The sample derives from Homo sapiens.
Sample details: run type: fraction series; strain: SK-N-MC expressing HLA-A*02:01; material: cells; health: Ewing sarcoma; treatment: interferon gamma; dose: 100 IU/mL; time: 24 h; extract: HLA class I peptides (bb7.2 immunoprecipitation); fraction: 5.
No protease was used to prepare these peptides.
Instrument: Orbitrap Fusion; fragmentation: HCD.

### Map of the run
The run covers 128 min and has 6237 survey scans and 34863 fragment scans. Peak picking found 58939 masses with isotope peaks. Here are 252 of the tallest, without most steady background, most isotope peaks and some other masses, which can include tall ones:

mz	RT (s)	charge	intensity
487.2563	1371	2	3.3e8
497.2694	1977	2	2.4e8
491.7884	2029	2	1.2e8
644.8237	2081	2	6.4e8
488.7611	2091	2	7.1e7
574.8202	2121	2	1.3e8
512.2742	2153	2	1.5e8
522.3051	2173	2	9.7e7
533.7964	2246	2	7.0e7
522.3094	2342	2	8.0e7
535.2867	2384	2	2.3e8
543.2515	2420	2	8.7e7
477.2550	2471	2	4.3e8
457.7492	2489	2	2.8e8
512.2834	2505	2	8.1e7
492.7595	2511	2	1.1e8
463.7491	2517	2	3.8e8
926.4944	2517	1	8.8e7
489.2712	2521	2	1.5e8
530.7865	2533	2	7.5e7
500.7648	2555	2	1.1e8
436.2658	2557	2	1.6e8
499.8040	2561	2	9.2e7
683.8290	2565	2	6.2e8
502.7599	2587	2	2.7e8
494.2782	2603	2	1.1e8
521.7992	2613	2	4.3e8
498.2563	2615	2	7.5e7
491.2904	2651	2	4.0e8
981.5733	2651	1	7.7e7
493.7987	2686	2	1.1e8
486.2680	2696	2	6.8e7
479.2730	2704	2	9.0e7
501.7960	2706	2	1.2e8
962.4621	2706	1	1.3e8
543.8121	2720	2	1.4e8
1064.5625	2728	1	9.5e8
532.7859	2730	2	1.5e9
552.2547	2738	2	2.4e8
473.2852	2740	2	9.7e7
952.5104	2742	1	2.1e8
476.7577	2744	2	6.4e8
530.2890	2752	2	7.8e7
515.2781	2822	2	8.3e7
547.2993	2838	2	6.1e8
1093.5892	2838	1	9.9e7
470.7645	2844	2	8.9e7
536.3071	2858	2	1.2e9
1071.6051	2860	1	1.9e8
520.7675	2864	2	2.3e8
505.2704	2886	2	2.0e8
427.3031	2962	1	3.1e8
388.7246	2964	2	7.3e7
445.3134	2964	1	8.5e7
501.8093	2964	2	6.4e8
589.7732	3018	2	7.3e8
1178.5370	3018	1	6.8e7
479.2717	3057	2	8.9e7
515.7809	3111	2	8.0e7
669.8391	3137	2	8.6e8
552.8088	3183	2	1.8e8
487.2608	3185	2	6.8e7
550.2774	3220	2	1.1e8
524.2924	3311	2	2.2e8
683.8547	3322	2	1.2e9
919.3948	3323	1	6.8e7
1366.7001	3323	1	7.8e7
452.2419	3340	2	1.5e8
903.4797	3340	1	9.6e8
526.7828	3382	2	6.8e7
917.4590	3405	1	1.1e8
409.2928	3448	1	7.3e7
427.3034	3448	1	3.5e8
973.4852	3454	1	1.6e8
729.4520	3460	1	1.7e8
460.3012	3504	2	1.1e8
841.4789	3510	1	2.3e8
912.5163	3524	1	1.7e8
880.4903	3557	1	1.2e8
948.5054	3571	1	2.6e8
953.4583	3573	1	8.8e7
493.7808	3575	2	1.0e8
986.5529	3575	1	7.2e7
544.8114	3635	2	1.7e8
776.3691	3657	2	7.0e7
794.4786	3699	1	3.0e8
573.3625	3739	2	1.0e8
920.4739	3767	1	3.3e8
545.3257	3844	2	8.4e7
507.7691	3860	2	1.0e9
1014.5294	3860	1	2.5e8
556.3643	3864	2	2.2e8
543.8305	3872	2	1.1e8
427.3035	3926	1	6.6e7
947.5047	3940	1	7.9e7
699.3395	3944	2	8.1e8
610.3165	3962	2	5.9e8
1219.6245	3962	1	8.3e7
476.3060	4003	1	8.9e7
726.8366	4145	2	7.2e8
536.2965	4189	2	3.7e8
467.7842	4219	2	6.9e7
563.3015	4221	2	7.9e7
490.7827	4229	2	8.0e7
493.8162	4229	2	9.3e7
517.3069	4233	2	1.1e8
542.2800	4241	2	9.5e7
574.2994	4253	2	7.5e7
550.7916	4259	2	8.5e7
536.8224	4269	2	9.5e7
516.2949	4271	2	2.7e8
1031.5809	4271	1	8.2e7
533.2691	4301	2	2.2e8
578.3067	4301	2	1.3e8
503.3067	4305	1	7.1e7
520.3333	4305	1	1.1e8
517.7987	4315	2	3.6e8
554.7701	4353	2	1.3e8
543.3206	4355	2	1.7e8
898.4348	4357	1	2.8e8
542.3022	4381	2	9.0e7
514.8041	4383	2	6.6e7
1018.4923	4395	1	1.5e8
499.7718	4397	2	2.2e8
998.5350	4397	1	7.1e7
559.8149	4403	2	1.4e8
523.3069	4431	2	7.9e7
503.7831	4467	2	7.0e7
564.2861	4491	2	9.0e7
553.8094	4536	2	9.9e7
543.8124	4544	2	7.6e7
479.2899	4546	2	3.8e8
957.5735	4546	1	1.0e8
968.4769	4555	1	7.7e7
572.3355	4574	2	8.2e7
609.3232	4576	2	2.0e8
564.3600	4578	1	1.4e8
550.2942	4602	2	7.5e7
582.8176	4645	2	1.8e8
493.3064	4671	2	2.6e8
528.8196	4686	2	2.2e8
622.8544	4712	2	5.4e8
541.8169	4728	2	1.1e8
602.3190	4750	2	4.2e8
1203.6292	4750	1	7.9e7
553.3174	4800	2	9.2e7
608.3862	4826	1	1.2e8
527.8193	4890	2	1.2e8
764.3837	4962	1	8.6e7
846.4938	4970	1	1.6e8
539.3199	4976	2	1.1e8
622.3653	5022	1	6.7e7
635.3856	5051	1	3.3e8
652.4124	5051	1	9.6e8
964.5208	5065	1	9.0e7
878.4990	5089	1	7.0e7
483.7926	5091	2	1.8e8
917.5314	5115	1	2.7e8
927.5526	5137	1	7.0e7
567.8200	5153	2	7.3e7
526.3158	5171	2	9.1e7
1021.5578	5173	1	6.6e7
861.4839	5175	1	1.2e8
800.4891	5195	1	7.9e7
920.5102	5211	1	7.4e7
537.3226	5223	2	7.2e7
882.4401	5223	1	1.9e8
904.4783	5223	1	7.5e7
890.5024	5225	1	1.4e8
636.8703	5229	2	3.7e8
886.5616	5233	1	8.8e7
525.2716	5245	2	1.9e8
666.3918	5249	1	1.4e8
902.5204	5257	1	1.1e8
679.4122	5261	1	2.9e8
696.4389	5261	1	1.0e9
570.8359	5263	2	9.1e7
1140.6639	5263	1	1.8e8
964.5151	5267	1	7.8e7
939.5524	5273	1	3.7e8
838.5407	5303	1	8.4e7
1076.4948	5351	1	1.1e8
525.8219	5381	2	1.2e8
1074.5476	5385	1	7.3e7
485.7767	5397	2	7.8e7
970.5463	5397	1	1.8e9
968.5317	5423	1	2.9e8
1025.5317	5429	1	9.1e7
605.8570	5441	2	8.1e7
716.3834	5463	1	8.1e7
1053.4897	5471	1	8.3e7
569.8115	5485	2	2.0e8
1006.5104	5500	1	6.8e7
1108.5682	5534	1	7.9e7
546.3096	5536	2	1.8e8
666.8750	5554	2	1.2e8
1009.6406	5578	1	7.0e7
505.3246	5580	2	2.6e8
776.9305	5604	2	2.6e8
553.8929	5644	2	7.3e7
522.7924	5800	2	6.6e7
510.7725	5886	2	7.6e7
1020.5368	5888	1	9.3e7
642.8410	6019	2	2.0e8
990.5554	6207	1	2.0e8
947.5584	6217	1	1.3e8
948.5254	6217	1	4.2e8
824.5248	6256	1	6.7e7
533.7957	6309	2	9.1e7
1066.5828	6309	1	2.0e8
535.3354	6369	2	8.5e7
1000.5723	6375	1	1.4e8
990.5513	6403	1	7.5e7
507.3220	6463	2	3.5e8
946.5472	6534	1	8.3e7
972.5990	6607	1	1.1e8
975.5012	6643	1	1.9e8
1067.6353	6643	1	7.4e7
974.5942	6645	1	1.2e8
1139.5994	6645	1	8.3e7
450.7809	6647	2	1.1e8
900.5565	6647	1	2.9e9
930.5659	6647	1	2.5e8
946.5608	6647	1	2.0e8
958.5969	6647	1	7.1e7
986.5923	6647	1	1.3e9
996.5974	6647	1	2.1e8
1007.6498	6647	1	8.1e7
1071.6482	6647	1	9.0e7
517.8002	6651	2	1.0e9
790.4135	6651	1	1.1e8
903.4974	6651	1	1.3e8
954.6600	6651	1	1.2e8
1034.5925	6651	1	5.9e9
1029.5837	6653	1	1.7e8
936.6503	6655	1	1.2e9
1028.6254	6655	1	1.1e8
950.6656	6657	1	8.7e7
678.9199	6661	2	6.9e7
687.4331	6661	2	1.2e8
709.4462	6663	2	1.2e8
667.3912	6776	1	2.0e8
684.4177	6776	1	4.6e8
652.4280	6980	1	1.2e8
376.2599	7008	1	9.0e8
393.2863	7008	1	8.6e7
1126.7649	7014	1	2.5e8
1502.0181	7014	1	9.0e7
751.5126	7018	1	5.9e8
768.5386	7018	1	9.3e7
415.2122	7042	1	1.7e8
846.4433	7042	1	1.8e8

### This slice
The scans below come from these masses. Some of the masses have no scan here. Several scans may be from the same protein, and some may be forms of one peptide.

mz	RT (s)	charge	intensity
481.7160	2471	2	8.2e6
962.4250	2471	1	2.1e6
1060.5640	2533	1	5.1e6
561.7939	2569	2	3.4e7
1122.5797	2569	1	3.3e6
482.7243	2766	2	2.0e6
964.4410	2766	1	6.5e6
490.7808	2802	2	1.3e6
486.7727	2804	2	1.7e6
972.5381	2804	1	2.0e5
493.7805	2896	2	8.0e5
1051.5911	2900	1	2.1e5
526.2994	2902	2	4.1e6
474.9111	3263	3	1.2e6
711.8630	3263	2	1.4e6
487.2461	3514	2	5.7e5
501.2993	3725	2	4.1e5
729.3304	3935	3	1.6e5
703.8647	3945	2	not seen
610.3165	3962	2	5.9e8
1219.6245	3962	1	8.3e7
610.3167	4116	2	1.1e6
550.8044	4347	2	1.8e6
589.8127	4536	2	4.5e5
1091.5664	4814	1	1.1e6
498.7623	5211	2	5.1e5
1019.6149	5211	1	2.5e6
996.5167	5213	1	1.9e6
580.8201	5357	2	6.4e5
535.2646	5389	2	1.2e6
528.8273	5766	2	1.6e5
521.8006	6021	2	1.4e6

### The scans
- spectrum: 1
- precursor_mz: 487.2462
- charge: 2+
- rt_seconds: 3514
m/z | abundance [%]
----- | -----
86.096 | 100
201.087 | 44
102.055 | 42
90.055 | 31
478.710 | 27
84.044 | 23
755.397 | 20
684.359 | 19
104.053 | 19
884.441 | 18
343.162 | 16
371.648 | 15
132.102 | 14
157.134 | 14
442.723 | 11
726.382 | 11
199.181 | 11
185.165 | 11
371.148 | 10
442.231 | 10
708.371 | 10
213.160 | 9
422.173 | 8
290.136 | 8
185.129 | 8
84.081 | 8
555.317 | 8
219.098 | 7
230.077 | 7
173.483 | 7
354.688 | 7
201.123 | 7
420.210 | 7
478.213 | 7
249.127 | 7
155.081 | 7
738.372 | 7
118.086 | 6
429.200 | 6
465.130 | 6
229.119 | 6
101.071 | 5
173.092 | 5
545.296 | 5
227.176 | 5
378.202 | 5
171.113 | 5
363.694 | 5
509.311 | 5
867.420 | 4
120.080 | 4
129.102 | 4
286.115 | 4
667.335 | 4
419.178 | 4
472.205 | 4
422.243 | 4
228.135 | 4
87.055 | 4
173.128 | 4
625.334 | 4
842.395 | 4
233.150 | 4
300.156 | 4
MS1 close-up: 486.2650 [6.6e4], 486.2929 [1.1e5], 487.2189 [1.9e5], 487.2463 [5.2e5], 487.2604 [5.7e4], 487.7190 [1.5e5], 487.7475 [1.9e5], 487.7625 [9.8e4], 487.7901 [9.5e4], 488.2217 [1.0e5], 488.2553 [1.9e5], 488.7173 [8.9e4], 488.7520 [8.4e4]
Best candidate: VLNDLEAEA
Reliability: 99%
Competing matches: none
From: Nucleolar protein 16 (NOP16, Q9Y3C1)
Assigned peaks: 90.055 [y1]; 219.098 [y2]; 290.136 [y3]; 419.178 [y4]; 213.160 [b2]; 442.231 [b4]; 555.317 [b5]; 684.359 [b6]; 755.397 [b7]; 884.441 [b8]; 201.087 [y2-18]; 667.335 [b6-17]; 738.372 [b7-17]; 867.420 [b8-17]; 185.165 [a2]; 201.123 [int(DL-28)]; 228.135 [int(LN)]; 229.119 [int(DL)]; 230.077 [int(ND)]; 343.162 [int(LND)]; 472.205 [int(NDLE)]; 84.044 [immonium E-18]; 86.096 [immonium L/I]; 87.055 [immonium N]; 102.055 [immonium E]
Looks chimeric with: ALDEPTTNL (2+), giving 132.102 [y1]; 185.129 [b2]; 300.156 [b3]; 429.200 [b4]; 545.296 [y5]; 842.395 [b8]

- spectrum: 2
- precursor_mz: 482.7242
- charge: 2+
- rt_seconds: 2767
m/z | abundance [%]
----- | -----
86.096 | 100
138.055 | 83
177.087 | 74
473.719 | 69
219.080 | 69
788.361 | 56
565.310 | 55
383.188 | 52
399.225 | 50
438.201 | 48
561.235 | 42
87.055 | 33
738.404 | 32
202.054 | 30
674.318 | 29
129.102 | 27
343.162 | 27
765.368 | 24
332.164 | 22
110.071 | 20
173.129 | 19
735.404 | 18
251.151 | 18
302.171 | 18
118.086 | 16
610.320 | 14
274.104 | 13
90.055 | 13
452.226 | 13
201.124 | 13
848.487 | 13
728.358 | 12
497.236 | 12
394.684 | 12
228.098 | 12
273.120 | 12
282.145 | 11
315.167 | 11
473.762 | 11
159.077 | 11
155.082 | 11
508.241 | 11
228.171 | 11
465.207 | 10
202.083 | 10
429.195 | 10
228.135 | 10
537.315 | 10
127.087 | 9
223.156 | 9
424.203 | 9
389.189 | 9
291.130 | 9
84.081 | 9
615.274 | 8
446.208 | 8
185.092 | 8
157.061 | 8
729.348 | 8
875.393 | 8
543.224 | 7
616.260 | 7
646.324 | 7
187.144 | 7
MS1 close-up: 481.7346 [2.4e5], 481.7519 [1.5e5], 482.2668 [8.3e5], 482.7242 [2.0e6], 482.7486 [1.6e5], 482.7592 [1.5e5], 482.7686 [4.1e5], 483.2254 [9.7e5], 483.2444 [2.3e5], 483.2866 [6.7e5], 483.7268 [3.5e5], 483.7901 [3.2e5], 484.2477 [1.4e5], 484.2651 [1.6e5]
Best candidate: AM[Oxidation]LGGDLNSA
Reliability: 99%
Competing matches: none
From: Myocyte-specific enhancer factor 2D (MEF2D, Q14814)
Assigned peaks: 90.055 [y1]; 177.087 [y2]; 291.130 [y3]; 219.080 [b2]; 332.164 [b3]; 389.189 [b4]; 446.208 [b5]; 561.235 [b6]; 674.318 [b7]; 788.361 [b8]; 875.393 [b9]; 159.077 [y2-18]; 273.120 [y3-18]; 274.104 [y3-17]; 615.274 [y7-18]; 616.260 [y7-17]; 728.358 [y8-18]; 729.348 [y8-17]; 155.082 [b2-64]; 497.236 [b6-64]; 543.224 [b6-18]; 610.320 [b7-64]; 646.324 [a7]; 473.719 [parent-18(2+)]; 202.083 [int(NS)]; 228.135 [int(LN)]; 315.167 [int(LNS)]; 343.162 [int(DLN)]; 86.096 [immonium L/I]; 87.055 [immonium N]
Looks chimeric with: HLSNIPPSV (2+), giving 118.086 [y1]; 251.151 [b2]; 302.171 [y3]; 399.225 [y4]; 452.226 [b4]; 565.310 [b5]

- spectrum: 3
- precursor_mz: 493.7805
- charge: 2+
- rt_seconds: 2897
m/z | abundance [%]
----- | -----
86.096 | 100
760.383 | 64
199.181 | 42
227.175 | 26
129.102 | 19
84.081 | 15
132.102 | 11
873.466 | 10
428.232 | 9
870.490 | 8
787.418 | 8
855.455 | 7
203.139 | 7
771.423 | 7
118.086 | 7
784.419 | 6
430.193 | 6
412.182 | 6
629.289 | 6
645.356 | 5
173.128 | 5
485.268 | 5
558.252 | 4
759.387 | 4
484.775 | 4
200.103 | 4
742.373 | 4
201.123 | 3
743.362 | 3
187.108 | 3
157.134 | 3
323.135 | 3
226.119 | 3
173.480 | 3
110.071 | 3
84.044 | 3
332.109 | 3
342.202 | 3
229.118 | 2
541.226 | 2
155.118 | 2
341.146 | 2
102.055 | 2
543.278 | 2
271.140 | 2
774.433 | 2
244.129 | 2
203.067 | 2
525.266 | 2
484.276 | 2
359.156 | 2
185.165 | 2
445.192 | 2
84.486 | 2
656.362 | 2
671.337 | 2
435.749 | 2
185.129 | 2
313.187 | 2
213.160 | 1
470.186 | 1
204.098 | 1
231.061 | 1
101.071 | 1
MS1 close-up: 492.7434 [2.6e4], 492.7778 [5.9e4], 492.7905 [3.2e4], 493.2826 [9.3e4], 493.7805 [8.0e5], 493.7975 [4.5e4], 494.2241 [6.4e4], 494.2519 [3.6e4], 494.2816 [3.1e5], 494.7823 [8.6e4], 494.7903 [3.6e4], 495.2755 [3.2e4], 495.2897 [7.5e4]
Best candidate: LLDDKAQAL
Reliability: 99%
Competing matches: none
From: Separin (ESPL1, Q14674)
Assigned peaks: 132.102 [y1]; 203.139 [y2]; 645.356 [y6]; 760.383 [y7]; 873.466 [y8]; 227.175 [b2]; 342.202 [b3]; 656.362 [b6]; 784.419 [b7]; 855.455 [b8]; 428.232 [b8(2+)]; 185.129 [y2-18]; 313.187 [y3-18]; 742.373 [y7-18]; 743.362 [y7-17]; 199.181 [a2]; 484.775 [parent-18(2+)]; 485.268 [parent-17(2+)]; 200.103 [int(AQ)]; 201.123 [int(LD-28)]; 203.067 [int(DD-28)]; 229.118 [int(LD)]; 231.061 [int(DD)]; 244.129 [int(DK)]; 271.140 [int(AQA)]; 359.156 [int(DDK)]; 430.193 [int(DDKA)]; 84.044 [immonium Q-17]; 84.081 [immonium K-17]; 86.096 [immonium L/I]; 101.071 [immonium Q]

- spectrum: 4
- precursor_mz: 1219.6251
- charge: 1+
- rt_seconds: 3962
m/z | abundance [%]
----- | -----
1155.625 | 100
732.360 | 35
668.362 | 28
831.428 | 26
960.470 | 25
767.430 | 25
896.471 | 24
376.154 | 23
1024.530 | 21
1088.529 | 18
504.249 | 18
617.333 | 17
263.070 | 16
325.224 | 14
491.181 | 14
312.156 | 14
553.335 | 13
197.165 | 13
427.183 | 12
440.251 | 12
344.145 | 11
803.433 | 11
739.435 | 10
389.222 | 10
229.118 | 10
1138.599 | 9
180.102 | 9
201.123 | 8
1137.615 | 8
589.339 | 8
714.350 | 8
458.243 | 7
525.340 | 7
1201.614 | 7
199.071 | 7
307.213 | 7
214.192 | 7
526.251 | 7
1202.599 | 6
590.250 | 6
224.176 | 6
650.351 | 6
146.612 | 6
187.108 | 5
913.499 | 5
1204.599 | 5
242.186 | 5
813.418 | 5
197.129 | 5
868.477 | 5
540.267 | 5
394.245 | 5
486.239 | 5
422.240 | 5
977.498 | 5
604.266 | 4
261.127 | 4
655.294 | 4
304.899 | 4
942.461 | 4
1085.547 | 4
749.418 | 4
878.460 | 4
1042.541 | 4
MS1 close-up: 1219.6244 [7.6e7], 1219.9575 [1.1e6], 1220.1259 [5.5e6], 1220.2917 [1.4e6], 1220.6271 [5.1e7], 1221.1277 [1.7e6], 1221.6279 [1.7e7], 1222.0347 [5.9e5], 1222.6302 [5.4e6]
Best candidate: KLM[Oxidation]DLDVEQL
Reliability: 99%
Competing matches: none
From: Proliferating cell nuclear antigen (PCNA, P12004)
Assigned peaks: 242.186 [b2]; 389.222 [b3]; 504.249 [b4]; 617.333 [b5]; 732.360 [b6]; 831.428 [b7]; 960.470 [b8]; 1088.529 [b9]; 325.224 [b3-64]; 440.251 [b4-64]; 553.335 [b5-64]; 668.362 [b6-64]; 714.350 [b6-18]; 767.430 [b7-64]; 813.418 [b7-18]; 896.471 [b8-64]; 942.461 [b8-18]; 1024.530 [b9-64]; 214.192 [a2]; 589.339 [a5]; 803.433 [a7]; 1155.625 [parent-64]; 1201.614 [parent-18]; 1202.599 [parent-17]; 344.145 [int(DLD)]; 376.154 [int(LM[Oxidation]D)]; 491.181 [int(M[Oxidation]DLD)]

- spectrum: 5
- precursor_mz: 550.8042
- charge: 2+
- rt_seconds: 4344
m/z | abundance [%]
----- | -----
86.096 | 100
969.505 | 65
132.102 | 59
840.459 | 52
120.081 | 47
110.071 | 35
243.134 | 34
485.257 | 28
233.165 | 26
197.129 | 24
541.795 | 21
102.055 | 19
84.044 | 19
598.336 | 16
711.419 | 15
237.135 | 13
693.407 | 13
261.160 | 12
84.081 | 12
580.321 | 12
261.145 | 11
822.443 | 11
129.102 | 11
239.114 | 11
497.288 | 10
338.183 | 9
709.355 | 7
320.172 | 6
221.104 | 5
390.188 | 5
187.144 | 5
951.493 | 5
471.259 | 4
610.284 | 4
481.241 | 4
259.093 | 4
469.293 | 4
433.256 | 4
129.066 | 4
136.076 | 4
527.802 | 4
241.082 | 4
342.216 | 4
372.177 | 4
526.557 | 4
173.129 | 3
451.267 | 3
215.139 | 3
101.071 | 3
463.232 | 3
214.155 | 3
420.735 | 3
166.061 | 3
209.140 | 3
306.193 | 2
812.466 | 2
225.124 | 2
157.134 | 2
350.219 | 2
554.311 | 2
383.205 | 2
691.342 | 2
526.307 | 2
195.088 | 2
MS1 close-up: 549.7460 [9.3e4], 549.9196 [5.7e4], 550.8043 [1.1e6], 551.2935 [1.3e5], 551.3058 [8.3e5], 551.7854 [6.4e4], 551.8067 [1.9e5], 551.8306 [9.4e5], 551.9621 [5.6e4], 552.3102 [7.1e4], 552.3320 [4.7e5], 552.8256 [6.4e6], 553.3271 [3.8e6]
Best candidate: FIVHTIEEI
Reliability: 99%
Competing matches: none
From: Alpha-actinin-4 (ACTN4, O43707) (or a close relative)
Assigned peaks: 132.102 [y1]; 261.145 [y2]; 390.188 [y3]; 261.160 [b2]; 497.288 [b4]; 598.336 [b5]; 711.419 [b6]; 840.459 [b7]; 420.735 [b7(2+)]; 969.505 [b8]; 485.257 [b8(2+)]; 243.134 [y2-18]; 372.177 [y3-18]; 342.216 [b3-18]; 580.321 [b5-18]; 693.407 [b6-18]; 951.493 [b8-18]; 233.165 [a2]; 469.293 [a4]; 812.466 [a7]; 541.795 [parent-18(2+)]; 187.144 [int(TI-28)]; 197.129 [int(TI-18)]; 209.140 [int(VH-28)]; 215.139 [int(TI)]; 221.104 [int(HT-18)]; 237.135 [int(VH)]; 239.114 [int(HT)]; 241.082 [int(EE-18)]; 259.093 [int(EE)]; 320.172 [int(VHT-18)]; 338.183 [int(VHT)]; 350.219 [int(IVH)]; 451.267 [int(IVHT)]; 481.241 [int(HTIE)]; 84.044 [immonium E-18]; 86.096 [immonium L/I]; 102.055 [immonium E]; 110.071 [immonium H]; 120.081 [immonium F]

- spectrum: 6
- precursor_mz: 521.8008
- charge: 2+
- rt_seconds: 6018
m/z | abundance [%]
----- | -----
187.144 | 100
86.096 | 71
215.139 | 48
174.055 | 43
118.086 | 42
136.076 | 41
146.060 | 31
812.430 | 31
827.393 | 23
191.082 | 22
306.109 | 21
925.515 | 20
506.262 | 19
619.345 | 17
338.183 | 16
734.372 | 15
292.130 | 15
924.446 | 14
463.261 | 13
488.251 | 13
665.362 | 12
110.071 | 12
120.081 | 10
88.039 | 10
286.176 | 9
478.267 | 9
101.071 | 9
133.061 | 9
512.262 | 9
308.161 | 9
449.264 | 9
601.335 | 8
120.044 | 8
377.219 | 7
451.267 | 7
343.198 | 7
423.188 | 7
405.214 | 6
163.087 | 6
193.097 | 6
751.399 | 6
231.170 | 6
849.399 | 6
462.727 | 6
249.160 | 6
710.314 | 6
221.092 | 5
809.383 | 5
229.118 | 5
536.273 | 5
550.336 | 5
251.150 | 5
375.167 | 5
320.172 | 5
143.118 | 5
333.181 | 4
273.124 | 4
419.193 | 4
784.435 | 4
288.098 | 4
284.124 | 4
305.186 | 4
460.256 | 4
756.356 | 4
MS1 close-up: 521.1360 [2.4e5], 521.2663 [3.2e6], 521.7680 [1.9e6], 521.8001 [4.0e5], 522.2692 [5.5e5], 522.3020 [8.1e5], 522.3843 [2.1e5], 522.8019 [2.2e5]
Best candidate: SLHLVDFLV
Reliability: 60%
Competing matches: SLHIVDFLV (prob. 35%)
The I/L forms fit the peaks equally well.
From: Arf-GAP with SH3 domain, ANK repeat and PH domain-containing protein 1 (ASAP1, Q9ULH1) (or a close relative)
Assigned peaks for the leading candidate: 118.086 [y1]; 231.170 [y2]; 338.183 [b3]; 451.267 [b4]; 550.336 [b5]; 665.362 [b6]; 333.181 [b6(2+)]; 812.430 [b7]; 925.515 [b8]; 463.261 [b8(2+)]; 320.172 [b3-18]; 784.435 [a7]; 86.096 [immonium L/I]; 88.039 [immonium D]; 110.071 [immonium H]; 120.081 [immonium F]

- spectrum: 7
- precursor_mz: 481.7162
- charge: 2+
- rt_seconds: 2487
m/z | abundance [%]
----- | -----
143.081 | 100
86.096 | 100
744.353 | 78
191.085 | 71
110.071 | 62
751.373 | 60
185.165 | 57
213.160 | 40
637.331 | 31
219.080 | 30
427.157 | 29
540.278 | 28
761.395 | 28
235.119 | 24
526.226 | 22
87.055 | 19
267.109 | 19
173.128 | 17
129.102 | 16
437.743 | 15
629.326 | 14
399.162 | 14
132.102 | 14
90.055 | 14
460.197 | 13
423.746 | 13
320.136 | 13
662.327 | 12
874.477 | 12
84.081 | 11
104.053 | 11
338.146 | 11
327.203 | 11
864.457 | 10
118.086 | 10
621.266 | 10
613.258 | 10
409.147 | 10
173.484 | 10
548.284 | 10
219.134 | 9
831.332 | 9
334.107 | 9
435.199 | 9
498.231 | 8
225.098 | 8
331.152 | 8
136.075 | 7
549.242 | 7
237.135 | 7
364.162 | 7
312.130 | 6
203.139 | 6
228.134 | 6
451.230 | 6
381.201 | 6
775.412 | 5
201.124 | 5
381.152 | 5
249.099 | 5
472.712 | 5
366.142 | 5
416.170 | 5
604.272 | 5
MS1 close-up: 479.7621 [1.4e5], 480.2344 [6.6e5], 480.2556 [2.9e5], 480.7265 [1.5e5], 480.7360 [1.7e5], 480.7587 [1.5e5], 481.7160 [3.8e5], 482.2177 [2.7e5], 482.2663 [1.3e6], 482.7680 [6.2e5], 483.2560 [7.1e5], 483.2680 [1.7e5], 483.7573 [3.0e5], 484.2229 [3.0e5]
Best candidate: SMDSSHVSL
Reliability: 99%
Competing matches: none
From: Proliferating cell nuclear antigen (PCNA, P12004)
Assigned peaks: 132.102 [y1]; 219.134 [y2]; 228.134 [y4(2+)]; 629.326 [y6]; 744.353 [y7]; 219.080 [b2]; 334.107 [b3]; 831.332 [b8]; 416.170 [b8(2+)]; 201.124 [y2-18]; 191.085 [a2]; 472.712 [parent-18(2+)]; 312.130 [int(SSH)]; 427.157 [int(DSSH)]; 86.096 [immonium L/I]; 104.053 [immonium M]; 110.071 [immonium H]
Looks chimeric with: VLNPHEALA (2+), giving 90.055 [y1]; 203.139 [y2]; 213.160 [b2]; 327.203 [b3]; 540.278 [y5]; 637.331 [y6]; 751.373 [y7]; 761.395 [b7]; 864.457 [y8]; 874.477 [b8]

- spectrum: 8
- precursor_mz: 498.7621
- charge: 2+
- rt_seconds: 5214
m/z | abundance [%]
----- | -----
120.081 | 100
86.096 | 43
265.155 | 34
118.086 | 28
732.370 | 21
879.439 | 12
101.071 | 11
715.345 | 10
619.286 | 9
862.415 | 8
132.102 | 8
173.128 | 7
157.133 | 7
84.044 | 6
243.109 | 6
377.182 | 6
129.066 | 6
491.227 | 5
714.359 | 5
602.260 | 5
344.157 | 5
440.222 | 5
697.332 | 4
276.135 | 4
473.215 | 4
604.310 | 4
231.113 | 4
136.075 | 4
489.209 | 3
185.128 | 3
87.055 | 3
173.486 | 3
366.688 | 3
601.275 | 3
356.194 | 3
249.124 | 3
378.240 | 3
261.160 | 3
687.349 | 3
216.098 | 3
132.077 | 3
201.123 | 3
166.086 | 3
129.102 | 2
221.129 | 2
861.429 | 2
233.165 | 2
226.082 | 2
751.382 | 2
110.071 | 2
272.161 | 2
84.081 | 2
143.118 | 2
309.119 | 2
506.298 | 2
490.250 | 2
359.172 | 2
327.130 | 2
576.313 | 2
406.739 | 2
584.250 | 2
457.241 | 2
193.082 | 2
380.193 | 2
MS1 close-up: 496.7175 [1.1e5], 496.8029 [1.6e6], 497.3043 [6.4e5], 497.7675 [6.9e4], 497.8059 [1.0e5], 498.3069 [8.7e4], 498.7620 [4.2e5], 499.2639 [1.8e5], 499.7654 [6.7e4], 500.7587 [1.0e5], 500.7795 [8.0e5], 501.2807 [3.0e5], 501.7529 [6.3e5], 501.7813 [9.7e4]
Best candidate: GAFTNQIFV
Reliability: 99%
Competing matches: none
From: Arf-GAP with SH3 domain, ANK repeat and PH domain-containing protein 1 (ASAP1, Q9ULH1)
Assigned peaks: 118.086 [y1]; 265.155 [y2]; 378.240 [y3]; 506.298 [y4]; 129.066 [b2]; 276.135 [b3]; 377.182 [b4]; 491.227 [b5]; 619.286 [b6]; 732.370 [b7]; 879.439 [b8]; 359.172 [b4-18]; 473.215 [b5-18]; 601.275 [b6-18]; 602.260 [b6-17]; 714.359 [b7-18]; 715.345 [b7-17]; 861.429 [b8-18]; 862.415 [b8-17]; 101.071 [a2]; 490.250 [parent-17(2+)]; 216.098 [int(TN)]; 221.129 [int(FT-28)]; 231.113 [int(FT-18)]; 233.165 [int(IF-28)]; 243.109 [int(NQ)]; 249.124 [int(FT)]; 261.160 [int(IF)]; 344.157 [int(TNQ)]; 356.194 [int(NQI)]; 457.241 [int(TNQI)]; 84.044 [immonium Q-17]; 86.096 [immonium L/I]; 87.055 [immonium N]; 120.081 [immonium F]

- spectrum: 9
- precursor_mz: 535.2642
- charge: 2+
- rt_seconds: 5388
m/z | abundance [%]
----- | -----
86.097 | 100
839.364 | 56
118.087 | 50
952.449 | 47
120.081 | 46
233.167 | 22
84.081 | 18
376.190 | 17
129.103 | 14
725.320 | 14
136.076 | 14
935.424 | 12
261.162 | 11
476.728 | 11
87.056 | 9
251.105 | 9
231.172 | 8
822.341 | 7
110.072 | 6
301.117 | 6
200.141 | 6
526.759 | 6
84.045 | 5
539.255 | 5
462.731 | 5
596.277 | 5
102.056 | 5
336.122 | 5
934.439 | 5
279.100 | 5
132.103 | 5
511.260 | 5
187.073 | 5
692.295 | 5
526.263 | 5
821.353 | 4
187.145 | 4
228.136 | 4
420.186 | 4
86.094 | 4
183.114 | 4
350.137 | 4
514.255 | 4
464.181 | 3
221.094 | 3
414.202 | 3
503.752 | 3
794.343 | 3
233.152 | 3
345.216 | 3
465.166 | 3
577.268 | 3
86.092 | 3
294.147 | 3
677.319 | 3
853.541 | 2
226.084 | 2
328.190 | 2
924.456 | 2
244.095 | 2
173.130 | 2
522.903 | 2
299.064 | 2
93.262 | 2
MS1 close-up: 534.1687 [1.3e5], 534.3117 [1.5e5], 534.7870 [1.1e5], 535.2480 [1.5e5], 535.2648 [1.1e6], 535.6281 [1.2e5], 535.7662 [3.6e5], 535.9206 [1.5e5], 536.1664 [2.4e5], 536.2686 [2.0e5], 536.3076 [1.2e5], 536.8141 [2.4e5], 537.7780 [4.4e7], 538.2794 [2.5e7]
Best candidate: FLDYGENLV
Reliability: 99%
Competing matches: none
From: Separin (ESPL1, Q14674)
Assigned peaks: 118.087 [y1]; 231.172 [y2]; 345.216 [y3]; 261.162 [b2]; 376.190 [b3]; 539.255 [b4]; 596.277 [b5]; 725.320 [b6]; 839.364 [b7]; 952.449 [b8]; 328.190 [y3-17]; 514.255 [y5-17]; 677.319 [y6-17]; 821.353 [b7-18]; 822.341 [b7-17]; 934.439 [b8-18]; 935.424 [b8-17]; 233.167 [a2]; 511.260 [a4]; 924.456 [a8]; 526.263 [parent-18(2+)]; 526.759 [parent-17(2+)]; 187.073 [int(GE)]; 200.141 [int(NL-28)]; 221.094 [int(YG)]; 226.084 [int(EN-18)]; 228.136 [int(NL)]; 244.095 [int(EN)]; 251.105 [int(DY-28)]; 279.100 [int(DY)]; 301.117 [int(GEN)]; 336.122 [int(DYG)]; 350.137 [int(YGE)]; 414.202 [int(GENL)]; 464.181 [int(YGEN)]; 465.166 [int(DYGE)]; 84.045 [immonium E-18]; 86.097 [immonium L/I]; 87.056 [immonium N]; 102.056 [immonium E]; 120.081 [immonium F]; 136.076 [immonium Y]

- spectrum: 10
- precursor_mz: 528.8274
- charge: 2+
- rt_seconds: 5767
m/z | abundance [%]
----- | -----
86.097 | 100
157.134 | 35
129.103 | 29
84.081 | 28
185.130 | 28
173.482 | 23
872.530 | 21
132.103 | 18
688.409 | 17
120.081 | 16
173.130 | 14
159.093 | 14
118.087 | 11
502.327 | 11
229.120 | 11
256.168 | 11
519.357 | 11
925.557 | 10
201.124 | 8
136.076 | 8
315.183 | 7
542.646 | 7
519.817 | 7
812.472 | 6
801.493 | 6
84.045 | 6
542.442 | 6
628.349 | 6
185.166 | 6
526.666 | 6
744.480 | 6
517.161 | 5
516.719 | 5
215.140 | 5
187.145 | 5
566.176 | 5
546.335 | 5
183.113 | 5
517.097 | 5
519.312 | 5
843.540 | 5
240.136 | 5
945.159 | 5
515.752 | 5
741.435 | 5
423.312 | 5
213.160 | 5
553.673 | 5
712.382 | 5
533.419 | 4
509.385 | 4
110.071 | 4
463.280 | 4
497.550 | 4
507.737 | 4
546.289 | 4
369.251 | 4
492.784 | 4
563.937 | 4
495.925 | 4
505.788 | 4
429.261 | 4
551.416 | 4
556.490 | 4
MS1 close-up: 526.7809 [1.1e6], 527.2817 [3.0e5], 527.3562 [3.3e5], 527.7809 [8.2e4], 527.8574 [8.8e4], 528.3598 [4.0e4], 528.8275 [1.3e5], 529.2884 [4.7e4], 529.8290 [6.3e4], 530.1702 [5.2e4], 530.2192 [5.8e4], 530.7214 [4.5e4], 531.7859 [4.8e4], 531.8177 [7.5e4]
Best candidate: ALALWKELL
Reliability: 99%
Competing matches: none
From: Separin (ESPL1, Q14674)
Assigned peaks: 132.103 [y1]; 502.327 [y4]; 688.409 [y5]; 801.493 [y6]; 872.530 [y7]; 185.130 [b2]; 256.168 [b3]; 369.251 [b4]; 812.472 [b7]; 925.557 [b8]; 463.280 [b8(2+)]; 157.134 [a2]; 315.183 [int(WK)]; 84.045 [immonium E-18]; 84.081 [immonium K-17]; 86.097 [immonium L/I]; 159.093 [immonium W]

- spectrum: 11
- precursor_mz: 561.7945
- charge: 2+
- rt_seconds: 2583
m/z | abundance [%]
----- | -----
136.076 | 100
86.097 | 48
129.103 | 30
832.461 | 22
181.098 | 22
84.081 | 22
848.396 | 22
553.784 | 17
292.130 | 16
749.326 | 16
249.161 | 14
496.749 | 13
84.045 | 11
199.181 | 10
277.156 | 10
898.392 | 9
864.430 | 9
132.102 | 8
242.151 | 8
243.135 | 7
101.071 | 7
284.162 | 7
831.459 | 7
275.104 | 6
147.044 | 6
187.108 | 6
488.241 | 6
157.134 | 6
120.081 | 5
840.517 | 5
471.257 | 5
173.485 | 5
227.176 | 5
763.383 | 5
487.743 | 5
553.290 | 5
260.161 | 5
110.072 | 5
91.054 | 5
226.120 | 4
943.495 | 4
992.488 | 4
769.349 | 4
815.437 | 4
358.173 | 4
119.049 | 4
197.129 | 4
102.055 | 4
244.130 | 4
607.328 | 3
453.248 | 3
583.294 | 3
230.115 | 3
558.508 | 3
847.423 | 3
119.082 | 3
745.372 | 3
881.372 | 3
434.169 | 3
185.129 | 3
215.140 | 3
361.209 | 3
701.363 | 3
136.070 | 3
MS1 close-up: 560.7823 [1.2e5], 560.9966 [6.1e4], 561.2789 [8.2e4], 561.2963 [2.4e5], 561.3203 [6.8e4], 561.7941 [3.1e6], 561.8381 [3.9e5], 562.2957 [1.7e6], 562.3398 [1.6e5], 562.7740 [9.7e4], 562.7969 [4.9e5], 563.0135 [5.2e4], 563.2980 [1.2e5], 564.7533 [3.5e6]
Best candidate: YQNDKITQL
Reliability: 99%
Competing matches: none
From: T-box transcription factor TBX3 (TBX3, O15119) (or a close relative)
Assigned peaks: 132.102 [y1]; 260.161 [y2]; 361.209 [y3]; 831.459 [y7]; 292.130 [b2]; 242.151 [y2-18]; 243.135 [y2-17]; 471.257 [y8-18(2+)]; 275.104 [b2-17]; 358.173 [int(NDK)]; 84.045 [immonium Q-17]; 84.081 [immonium K-17]; 86.097 [immonium L/I]; 101.071 [immonium Q]; 136.076 [immonium Y]

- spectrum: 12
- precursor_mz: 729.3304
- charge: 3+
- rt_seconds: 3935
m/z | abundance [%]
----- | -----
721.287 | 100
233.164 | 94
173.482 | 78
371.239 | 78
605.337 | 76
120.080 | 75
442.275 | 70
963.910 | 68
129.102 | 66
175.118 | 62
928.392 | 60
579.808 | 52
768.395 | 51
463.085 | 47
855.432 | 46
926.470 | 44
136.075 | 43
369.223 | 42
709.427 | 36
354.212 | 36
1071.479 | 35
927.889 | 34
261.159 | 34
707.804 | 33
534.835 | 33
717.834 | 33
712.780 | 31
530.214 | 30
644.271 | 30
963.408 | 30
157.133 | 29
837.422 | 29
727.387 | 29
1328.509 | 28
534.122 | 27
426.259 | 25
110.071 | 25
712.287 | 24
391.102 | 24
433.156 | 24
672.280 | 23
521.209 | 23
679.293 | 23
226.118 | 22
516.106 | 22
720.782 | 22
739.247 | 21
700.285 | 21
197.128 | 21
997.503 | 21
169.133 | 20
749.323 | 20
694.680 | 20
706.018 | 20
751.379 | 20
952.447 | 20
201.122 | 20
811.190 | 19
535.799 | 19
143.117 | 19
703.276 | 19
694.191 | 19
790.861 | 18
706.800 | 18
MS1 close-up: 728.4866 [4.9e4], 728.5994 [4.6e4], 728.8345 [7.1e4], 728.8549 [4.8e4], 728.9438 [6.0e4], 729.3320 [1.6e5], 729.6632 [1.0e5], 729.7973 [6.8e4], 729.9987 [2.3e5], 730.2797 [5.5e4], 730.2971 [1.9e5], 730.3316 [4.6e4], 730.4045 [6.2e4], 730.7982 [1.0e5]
Best candidate: unassigned

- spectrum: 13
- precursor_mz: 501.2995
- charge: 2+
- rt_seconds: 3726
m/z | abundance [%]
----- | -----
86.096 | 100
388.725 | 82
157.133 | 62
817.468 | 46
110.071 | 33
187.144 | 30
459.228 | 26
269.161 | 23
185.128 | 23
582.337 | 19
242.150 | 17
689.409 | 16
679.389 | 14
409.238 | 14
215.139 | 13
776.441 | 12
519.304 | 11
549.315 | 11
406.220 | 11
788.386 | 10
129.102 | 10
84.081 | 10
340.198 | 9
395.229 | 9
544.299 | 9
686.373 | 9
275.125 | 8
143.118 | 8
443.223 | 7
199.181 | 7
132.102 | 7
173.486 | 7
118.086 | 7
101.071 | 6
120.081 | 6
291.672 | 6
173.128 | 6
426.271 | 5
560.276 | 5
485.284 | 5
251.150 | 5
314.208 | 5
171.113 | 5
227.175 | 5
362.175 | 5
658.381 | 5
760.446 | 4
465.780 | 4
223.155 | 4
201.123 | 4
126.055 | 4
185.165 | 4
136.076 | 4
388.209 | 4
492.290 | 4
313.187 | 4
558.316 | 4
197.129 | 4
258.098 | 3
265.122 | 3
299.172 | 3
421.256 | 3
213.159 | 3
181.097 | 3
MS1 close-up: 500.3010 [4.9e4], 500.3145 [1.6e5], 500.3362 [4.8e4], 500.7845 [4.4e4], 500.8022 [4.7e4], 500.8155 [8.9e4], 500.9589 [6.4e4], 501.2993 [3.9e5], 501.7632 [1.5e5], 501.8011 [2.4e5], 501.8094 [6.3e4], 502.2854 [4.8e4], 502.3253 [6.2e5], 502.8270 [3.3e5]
Best candidate: ALGAGILHHL
Reliability: 99%
Competing matches: none
From: Neutral amino acid transporter A (SLC1A4, P43007)
Assigned peaks: 132.102 [y1]; 269.161 [y2]; 406.220 [y3]; 519.304 [y4]; 689.409 [y6]; 760.446 [y7]; 817.468 [y8]; 409.238 [y8(2+)]; 465.780 [y9(2+)]; 185.128 [b2]; 242.150 [b3]; 313.187 [b4]; 251.150 [y2-18]; 388.209 [y3-18]; 157.133 [a2]; 492.290 [parent-18(2+)]; 143.118 [int(LG-28)]; 171.113 [int(LG)]; 199.181 [int(IL-28)]; 227.175 [int(IL)]; 275.125 [int(HH)]; 299.172 [int(LGAG)]; 421.256 [int(GILH)]; 86.096 [immonium L/I]; 110.071 [immonium H]
Looks chimeric with: TIVETPPM[Oxidation]V (2+), giving 118.086 [y1]; 215.139 [b2]; 265.122 [y2]; 314.208 [b3]; 362.175 [y3]; 459.228 [y4]; 544.299 [b5]; 560.276 [y5]; 788.386 [y7]

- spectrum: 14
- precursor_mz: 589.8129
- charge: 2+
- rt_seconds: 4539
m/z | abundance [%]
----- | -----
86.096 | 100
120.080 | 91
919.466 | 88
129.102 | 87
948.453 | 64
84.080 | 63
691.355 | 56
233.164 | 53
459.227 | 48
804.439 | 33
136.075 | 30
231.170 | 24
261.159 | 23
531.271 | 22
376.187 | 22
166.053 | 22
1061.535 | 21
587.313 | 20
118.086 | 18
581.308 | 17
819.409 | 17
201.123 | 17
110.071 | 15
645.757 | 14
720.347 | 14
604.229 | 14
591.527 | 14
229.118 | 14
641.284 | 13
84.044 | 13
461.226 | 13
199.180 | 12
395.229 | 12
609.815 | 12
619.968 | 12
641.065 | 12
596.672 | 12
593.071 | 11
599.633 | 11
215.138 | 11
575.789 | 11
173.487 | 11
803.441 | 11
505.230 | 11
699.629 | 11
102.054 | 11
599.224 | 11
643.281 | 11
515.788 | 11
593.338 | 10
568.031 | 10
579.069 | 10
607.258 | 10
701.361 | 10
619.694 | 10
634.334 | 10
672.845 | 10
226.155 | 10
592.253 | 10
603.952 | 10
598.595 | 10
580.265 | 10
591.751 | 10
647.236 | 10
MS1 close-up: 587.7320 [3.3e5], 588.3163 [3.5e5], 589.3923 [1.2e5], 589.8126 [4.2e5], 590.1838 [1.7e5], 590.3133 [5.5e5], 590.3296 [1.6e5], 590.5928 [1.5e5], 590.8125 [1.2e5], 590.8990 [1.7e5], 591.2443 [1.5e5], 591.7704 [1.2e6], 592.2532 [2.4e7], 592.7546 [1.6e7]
Best candidate: KMAEM[Oxidation]LVELV
Reliability: 65%
Competing matches: KM[Oxidation]AEMLVELV (prob. 35%)
Too few site-determining ions to place the modification firmly.
From: MORF4 family-associated protein 1-like 1 (MRFAP1L1, Q96HT8) (or a close relative)
Assigned peaks for the leading candidate: 118.086 [y1]; 231.170 [y2]; 607.258 [b5]; 720.347 [b6]; 819.409 [b7]; 948.453 [b8]; 1061.535 [b9]; 531.271 [b9(2+)]; 84.044 [immonium E-18]; 84.080 [immonium K-17]; 86.096 [immonium L/I]; 102.054 [immonium E]

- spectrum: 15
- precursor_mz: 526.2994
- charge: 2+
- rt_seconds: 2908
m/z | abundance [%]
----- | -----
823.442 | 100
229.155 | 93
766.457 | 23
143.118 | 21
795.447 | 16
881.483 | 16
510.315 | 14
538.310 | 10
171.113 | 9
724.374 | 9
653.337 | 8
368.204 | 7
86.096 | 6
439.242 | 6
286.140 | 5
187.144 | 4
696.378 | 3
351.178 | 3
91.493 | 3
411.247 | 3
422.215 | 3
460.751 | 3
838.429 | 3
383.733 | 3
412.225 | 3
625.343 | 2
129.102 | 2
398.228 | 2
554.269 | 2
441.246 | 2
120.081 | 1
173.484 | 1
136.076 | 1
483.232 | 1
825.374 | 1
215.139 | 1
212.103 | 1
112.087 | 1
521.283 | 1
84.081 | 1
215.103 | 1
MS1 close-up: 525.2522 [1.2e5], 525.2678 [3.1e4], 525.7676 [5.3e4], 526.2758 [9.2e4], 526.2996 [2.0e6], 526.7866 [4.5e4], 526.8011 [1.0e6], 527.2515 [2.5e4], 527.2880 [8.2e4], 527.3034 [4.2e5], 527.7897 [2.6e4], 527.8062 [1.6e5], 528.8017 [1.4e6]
Best candidate: AVDPNRAVPL
Reliability: 99%
Competing matches: none
From: Nucleolar protein 16 (NOP16, Q9Y3C1)
Assigned peaks: 229.155 [y2]; 766.457 [y7]; 383.733 [y7(2+)]; 881.483 [y8]; 441.246 [y8(2+)]; 171.113 [b2]; 286.140 [b3]; 653.337 [b6]; 724.374 [b7]; 823.442 [b8]; 412.225 [b8(2+)]; 460.751 [b9(2+)]; 143.118 [a2]; 625.343 [a6]; 696.378 [a7]; 795.447 [a8]; 212.103 [int(PN)]; 215.103 [int(VD)]; 368.204 [int(PNR)]; 439.242 [int(PNRA)]; 483.232 [int(DPNR)]; 538.310 [int(PNRAV)]; 86.096 [immonium L/I]; 112.087 [immonium R-17]

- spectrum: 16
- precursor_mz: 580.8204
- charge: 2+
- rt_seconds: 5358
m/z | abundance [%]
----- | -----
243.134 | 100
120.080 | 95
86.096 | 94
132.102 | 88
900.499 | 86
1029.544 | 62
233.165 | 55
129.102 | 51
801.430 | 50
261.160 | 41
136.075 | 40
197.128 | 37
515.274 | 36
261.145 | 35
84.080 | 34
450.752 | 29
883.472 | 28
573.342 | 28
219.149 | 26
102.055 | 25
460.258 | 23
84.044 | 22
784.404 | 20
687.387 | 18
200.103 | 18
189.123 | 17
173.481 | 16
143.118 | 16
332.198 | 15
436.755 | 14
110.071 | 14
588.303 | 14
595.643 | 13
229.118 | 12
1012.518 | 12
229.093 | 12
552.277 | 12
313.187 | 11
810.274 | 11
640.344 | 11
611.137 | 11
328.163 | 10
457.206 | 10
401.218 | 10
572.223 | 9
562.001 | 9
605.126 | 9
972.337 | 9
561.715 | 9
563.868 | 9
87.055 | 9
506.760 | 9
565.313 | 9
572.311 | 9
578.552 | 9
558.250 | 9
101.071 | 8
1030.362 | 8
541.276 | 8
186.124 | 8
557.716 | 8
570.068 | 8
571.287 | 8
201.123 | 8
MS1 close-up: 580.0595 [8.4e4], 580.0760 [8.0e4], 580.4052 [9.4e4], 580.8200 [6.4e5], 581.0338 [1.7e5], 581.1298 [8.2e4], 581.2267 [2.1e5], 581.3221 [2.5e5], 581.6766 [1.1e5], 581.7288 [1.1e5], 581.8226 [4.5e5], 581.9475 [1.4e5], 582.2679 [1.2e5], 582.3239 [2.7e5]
Best candidate: FIAQLNNVEL
Reliability: 99%
Competing matches: none
From: Neutral amino acid transporter A (SLC1A4, P43007)
Assigned peaks: 132.102 [y1]; 261.145 [y2]; 588.303 [y5]; 261.160 [b2]; 332.198 [b3]; 460.258 [b4]; 573.342 [b5]; 687.387 [b6]; 801.430 [b7]; 900.499 [b8]; 1029.544 [b9]; 243.134 [y2-18]; 784.404 [b7-17]; 883.472 [b8-17]; 1012.518 [b9-17]; 233.165 [a2]; 572.311 [parent-17(2+)]; 200.103 [int(AQ)]; 201.123 [int(VE-28)]; 229.093 [int(NN)]; 229.118 [int(VE)]; 313.187 [int(IAQ)]; 328.163 [int(NNV)]; 457.206 [int(NNVE)]; 84.044 [immonium E-18]; 86.096 [immonium L/I]; 87.055 [immonium N]; 101.071 [immonium Q]; 102.055 [immonium E]; 120.080 [immonium F]

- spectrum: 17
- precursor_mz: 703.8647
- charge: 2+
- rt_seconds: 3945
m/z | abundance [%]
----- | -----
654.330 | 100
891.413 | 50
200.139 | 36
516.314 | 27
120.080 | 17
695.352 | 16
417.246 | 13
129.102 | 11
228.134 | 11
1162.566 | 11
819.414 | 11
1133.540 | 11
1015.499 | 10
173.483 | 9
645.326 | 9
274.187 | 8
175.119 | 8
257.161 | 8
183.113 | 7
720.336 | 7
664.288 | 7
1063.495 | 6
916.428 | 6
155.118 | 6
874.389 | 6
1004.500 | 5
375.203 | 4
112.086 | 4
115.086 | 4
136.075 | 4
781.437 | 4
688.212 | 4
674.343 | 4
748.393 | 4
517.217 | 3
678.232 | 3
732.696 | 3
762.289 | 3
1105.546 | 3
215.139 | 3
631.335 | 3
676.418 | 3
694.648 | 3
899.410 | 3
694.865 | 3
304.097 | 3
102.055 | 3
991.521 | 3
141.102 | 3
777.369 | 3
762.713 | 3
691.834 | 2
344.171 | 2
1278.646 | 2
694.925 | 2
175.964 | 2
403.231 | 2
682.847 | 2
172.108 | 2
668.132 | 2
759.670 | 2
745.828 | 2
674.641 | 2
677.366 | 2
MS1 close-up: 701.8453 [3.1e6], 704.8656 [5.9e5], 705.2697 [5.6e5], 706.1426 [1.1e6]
Best candidate: NLFGRGMDIERV
Reliability: 99%
Competing matches: none
From: Spliceosome RNA helicase DDX39B (DDX39B, Q13838) (or a close relative)
Assigned peaks: 274.187 [y2]; 403.231 [y3]; 516.314 [y4]; 631.335 [y5]; 228.134 [b2]; 375.203 [b3]; 891.413 [b8]; 1004.500 [b9]; 1133.540 [b10]; 645.326 [b11(2+)]; 257.161 [y2-17]; 1015.499 [y9-17]; 1162.566 [y10-17]; 874.389 [b8-17]; 200.139 [a2]; 1105.546 [a10]; 694.865 [parent-18(2+)]; 695.352 [parent-17(2+)]; 304.097 [int(GMD)]; 102.055 [immonium E]; 112.086 [immonium R-17]; 120.080 [immonium F]

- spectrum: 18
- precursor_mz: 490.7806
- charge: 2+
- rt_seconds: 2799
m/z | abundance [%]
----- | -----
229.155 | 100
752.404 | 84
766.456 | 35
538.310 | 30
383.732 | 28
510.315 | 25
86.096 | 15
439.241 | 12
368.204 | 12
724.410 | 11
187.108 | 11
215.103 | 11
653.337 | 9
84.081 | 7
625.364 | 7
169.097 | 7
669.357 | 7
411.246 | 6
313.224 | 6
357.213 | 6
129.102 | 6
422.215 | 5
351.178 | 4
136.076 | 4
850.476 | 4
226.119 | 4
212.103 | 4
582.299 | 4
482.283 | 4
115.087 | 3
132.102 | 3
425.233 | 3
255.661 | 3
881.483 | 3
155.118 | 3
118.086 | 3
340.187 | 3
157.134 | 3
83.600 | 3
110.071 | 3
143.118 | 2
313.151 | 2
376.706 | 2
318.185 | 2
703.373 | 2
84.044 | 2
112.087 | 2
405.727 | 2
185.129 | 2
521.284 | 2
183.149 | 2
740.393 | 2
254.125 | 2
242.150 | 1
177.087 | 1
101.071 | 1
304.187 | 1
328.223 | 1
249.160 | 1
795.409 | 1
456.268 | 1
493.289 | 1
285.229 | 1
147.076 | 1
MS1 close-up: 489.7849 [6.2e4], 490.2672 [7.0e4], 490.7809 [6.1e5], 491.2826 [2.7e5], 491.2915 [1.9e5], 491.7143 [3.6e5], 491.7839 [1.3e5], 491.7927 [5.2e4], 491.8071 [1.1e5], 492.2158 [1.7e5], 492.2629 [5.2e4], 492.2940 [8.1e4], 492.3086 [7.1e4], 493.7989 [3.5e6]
Against scan 15, the neutral mass is about 71.04 Da lighter. Recurring here: that scan's y2, y7, y7(2+) and y8. Moved by the same mass, divided by the ion's charge: that scan's b3 to 215.103 (b2 here), b6 to 582.299 (b5 here), b7 to 653.337 (b6 here), b8 to 752.404 (b7 here), b8(2+) to 376.706 (b7(2+) here).
Best candidate: VDPNRAVPL
Reliability: 99%
Competing matches: none
From: Nucleolar protein 16 (NOP16, Q9Y3C1)
Assigned peaks: 132.102 [y1]; 229.155 [y2]; 328.223 [y3]; 766.456 [y7]; 383.732 [y7(2+)]; 881.483 [y8]; 215.103 [b2]; 582.299 [b5]; 653.337 [b6]; 752.404 [b7]; 376.706 [b7(2+)]; 425.233 [b8(2+)]; 187.108 [a2]; 724.410 [a7]; 212.103 [int(PN)]; 368.204 [int(PNR)]; 439.241 [int(PNRA)]; 538.310 [int(PNRAV)]; 86.096 [immonium L/I]; 112.087 [immonium R-17]
Looks chimeric with: KIAPNTPQL (2+), giving 313.224 [b3]; 357.213 [y3]; 625.364 [b6]; 669.357 [y6]; 740.393 [y7]; 850.476 [b8]

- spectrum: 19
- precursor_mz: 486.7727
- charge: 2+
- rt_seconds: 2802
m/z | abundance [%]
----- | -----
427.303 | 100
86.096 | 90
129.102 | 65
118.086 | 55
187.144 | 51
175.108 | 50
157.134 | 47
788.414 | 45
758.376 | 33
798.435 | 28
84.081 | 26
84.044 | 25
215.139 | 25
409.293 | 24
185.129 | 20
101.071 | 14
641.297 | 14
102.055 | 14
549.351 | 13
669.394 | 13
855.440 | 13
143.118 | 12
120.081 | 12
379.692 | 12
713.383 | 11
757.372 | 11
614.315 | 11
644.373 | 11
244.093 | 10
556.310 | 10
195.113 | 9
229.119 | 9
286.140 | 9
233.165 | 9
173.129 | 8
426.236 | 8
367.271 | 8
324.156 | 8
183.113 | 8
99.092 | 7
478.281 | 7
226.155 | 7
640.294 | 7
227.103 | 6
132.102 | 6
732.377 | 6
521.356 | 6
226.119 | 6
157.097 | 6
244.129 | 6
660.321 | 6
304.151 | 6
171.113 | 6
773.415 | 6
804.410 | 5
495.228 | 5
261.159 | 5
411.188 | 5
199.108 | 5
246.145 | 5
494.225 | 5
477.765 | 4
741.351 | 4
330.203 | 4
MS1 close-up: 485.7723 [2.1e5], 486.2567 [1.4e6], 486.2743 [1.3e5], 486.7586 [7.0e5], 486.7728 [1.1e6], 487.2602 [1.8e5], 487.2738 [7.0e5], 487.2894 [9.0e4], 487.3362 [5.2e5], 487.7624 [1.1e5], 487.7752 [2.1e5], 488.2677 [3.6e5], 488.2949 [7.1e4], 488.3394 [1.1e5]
Best candidate: AIKDQLEGV
Reliability: 99%
Competing matches: none
From: Reticulophagy regulator 1 (RETREG1, Q9H6L5)
Assigned peaks: 118.086 [y1]; 175.108 [y2]; 304.151 [y3]; 660.321 [y6]; 788.414 [y7]; 185.129 [b2]; 556.310 [b5]; 669.394 [b6]; 798.435 [b7]; 157.097 [y2-18]; 286.140 [y3-18]; 157.134 [a2]; 477.765 [parent-18(2+)]; 84.044 [immonium E-18]; 84.081 [immonium K-17]; 86.096 [immonium L/I]; 101.071 [immonium Q]; 102.055 [immonium E]

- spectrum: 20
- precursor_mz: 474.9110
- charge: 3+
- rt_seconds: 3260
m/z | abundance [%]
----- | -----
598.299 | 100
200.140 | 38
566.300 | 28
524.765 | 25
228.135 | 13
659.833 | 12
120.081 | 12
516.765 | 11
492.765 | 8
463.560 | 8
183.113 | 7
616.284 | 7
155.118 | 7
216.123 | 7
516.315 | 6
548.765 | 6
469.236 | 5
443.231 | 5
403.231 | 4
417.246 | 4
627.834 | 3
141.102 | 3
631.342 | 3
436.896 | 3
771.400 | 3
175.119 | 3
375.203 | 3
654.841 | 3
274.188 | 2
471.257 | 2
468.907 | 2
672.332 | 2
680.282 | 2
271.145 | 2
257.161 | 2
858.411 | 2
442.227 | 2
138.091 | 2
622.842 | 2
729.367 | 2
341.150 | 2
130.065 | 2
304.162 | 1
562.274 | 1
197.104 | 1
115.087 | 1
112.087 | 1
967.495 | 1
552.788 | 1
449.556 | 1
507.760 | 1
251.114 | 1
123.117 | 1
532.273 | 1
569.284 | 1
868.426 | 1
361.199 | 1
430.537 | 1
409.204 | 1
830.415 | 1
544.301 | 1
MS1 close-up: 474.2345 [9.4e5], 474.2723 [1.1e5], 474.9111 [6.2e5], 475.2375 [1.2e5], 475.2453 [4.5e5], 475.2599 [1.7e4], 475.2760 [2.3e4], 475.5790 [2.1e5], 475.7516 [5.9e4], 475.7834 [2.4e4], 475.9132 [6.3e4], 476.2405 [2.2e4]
Against scan 17, this peptide measures about 16.00 Da heavier. Recurring here: scan 17's b2, b3, y2, y3, y4 and y5.
Best candidate: NLFGRGM[Oxidation]DIERV
Reliability: 99%
Competing matches: none
From: Spliceosome RNA helicase DDX39B (DDX39B, Q13838) (or a close relative)
Assigned peaks: 274.188 [y2]; 403.231 [y3]; 516.315 [y4]; 631.342 [y5]; 524.765 [y9(2+)]; 598.299 [y10(2+)]; 654.841 [y11(2+)]; 436.896 [y11(3+)]; 228.135 [b2]; 375.203 [b3]; 257.161 [y2-17]; 771.400 [y7-64]; 492.765 [y9-64(2+)]; 566.300 [y10-64(2+)]; 622.842 [y11-64(2+)]; 200.140 [a2]; 468.907 [parent-18(3+)]; 469.236 [parent-17(3+)]; 361.199 [int(FGR)]; 112.087 [immonium R-17]; 120.081 [immonium F]

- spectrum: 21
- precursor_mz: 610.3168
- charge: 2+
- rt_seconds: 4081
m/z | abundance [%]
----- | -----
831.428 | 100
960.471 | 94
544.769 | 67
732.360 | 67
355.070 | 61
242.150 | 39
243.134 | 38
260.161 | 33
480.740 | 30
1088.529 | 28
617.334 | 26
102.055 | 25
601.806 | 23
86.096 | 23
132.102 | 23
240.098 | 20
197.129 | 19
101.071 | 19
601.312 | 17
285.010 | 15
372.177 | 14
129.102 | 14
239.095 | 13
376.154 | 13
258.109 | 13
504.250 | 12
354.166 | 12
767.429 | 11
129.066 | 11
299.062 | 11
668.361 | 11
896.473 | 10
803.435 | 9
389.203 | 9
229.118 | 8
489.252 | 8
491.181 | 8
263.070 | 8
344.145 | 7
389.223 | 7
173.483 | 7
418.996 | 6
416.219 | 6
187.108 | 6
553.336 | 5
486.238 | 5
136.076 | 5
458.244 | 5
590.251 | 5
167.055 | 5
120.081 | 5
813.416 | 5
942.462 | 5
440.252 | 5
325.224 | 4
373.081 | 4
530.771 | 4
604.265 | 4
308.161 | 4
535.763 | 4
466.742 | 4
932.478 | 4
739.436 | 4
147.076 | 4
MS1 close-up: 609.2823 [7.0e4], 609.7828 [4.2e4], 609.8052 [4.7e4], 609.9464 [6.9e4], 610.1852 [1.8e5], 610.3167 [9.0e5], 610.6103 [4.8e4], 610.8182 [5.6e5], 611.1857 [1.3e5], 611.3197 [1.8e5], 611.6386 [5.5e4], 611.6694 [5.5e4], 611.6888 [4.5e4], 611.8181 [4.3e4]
Same neutral mass as scan 4, in a different charge state, but 2 min later. Recurring here: that scan's b3, b4, b5, b6, b7, b8 and b9.
Best candidate: KLM[Oxidation]DLDVEQL
Reliability: 99%
Competing matches: none
From: Proliferating cell nuclear antigen (PCNA, P12004)
Assigned peaks: 132.102 [y1]; 260.161 [y2]; 389.203 [y3]; 389.223 [b3]; 504.250 [b4]; 617.334 [b5]; 732.360 [b6]; 831.428 [b7]; 416.219 [b7(2+)]; 960.471 [b8]; 480.740 [b8(2+)]; 1088.529 [b9]; 544.769 [b9(2+)]; 242.150 [y2-18]; 243.134 [y2-17]; 372.177 [y3-17]; 325.224 [b3-64]; 440.252 [b4-64]; 486.238 [b4-18]; 553.336 [b5-64]; 668.361 [b6-64]; 767.429 [b7-64]; 813.416 [b7-18]; 896.473 [b8-64]; 942.462 [b8-18]; 535.763 [b9-18(2+)]; 803.435 [a7]; 932.478 [a8]; 601.312 [parent-18(2+)]; 601.806 [parent-17(2+)]; 229.118 [int(DL)]; 240.098 [int(EQ-18)]; 258.109 [int(EQ)]; 263.070 [int(M[Oxidation]D)]; 344.145 [int(DLD)]; 376.154 [int(LM[Oxidation]D)]; 491.181 [int(M[Oxidation]DLD)]; 86.096 [immonium L/I]; 101.071 [immonium Q]; 102.055 [immonium E]

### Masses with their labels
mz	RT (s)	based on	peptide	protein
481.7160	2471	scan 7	SMDSSHVSL	PCNA
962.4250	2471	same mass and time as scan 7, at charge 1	SMDSSHVSL	PCNA
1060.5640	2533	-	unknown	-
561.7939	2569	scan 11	YQNDKITQL	TBX3 (or a close relative)
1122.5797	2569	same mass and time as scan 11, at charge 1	YQNDKITQL	TBX3 (or a close relative)
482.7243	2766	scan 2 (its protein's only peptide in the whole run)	AM[Oxidation]LGGDLNSA	MEF2D (rests on one peptide)
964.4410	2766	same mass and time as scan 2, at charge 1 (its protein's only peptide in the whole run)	AM[Oxidation]LGGDLNSA	MEF2D (rests on one peptide)
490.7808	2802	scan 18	VDPNRAVPL	NOP16
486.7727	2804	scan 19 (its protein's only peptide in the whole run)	AIKDQLEGV	RETREG1 (rests on one peptide)
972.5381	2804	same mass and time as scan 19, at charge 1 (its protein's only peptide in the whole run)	AIKDQLEGV	RETREG1 (rests on one peptide)
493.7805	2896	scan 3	LLDDKAQAL	ESPL1
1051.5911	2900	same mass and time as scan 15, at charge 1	AVDPNRAVPL	NOP16
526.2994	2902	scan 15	AVDPNRAVPL	NOP16
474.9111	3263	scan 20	NLFGRGM[Oxidation]DIERV	DDX39B (or a close relative)
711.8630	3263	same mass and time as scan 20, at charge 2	NLFGRGM[Oxidation]DIERV	DDX39B (or a close relative)
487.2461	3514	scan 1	VLNDLEAEA	NOP16
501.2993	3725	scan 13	ALGAGILHHL	SLC1A4
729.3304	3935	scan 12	unknown	-
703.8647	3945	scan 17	NLFGRGMDIERV	DDX39B (or a close relative)
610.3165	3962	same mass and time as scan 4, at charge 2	KLM[Oxidation]DLDVEQL	PCNA
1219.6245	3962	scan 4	KLM[Oxidation]DLDVEQL	PCNA
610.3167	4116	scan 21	KLM[Oxidation]DLDVEQL	PCNA
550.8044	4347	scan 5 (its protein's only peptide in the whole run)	FIVHTIEEI	ACTN4 (or a close relative) (rests on one peptide)
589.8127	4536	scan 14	KMAEM[Oxidation]LVELV (site uncertain)	MRFAP1L1 (or a close relative)
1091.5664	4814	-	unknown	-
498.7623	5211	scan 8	GAFTNQIFV	ASAP1
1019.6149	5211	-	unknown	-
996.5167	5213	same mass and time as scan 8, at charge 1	GAFTNQIFV	ASAP1
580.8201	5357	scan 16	FIAQLNNVEL	SLC1A4
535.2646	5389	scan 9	FLDYGENLV	ESPL1
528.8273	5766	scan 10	ALALWKELL	ESPL1
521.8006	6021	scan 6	SLHLVDFLV (I or L uncertain)	ASAP1 (or a close relative)

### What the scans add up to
- Scans 1, 15 and 18: 3 peptides of Nucleolar protein 16 (NOP16, Q9Y3C1). These scans cover residues 59-68 and 93-101 of its 178 residues.
- Scans 3, 9 and 10: 3 peptides of Separin (ESPL1, Q14674). These scans cover residues 673-681, 750-758 and 970-978 of its 2120 residues.
- Scans 4, 7 and 21: 2 peptides of Proliferating cell nuclear antigen (PCNA, P12004). These scans cover residues 39-47 and 117-126 of its 261 residues.
- Scans 6 and 8: 2 peptides of Arf-GAP with SH3 domain, ANK repeat and PH domain-containing protein 1 (ASAP1, Q9ULH1). These scans cover residues 616-624 and 768-776 of its 1129 residues. 1 of the peptides could also come from a close relative.
- Scans 13 and 16: 2 peptides of Neutral amino acid transporter A (SLC1A4, P43007). These scans cover residues 392-401 and 468-477 of its 532 residues.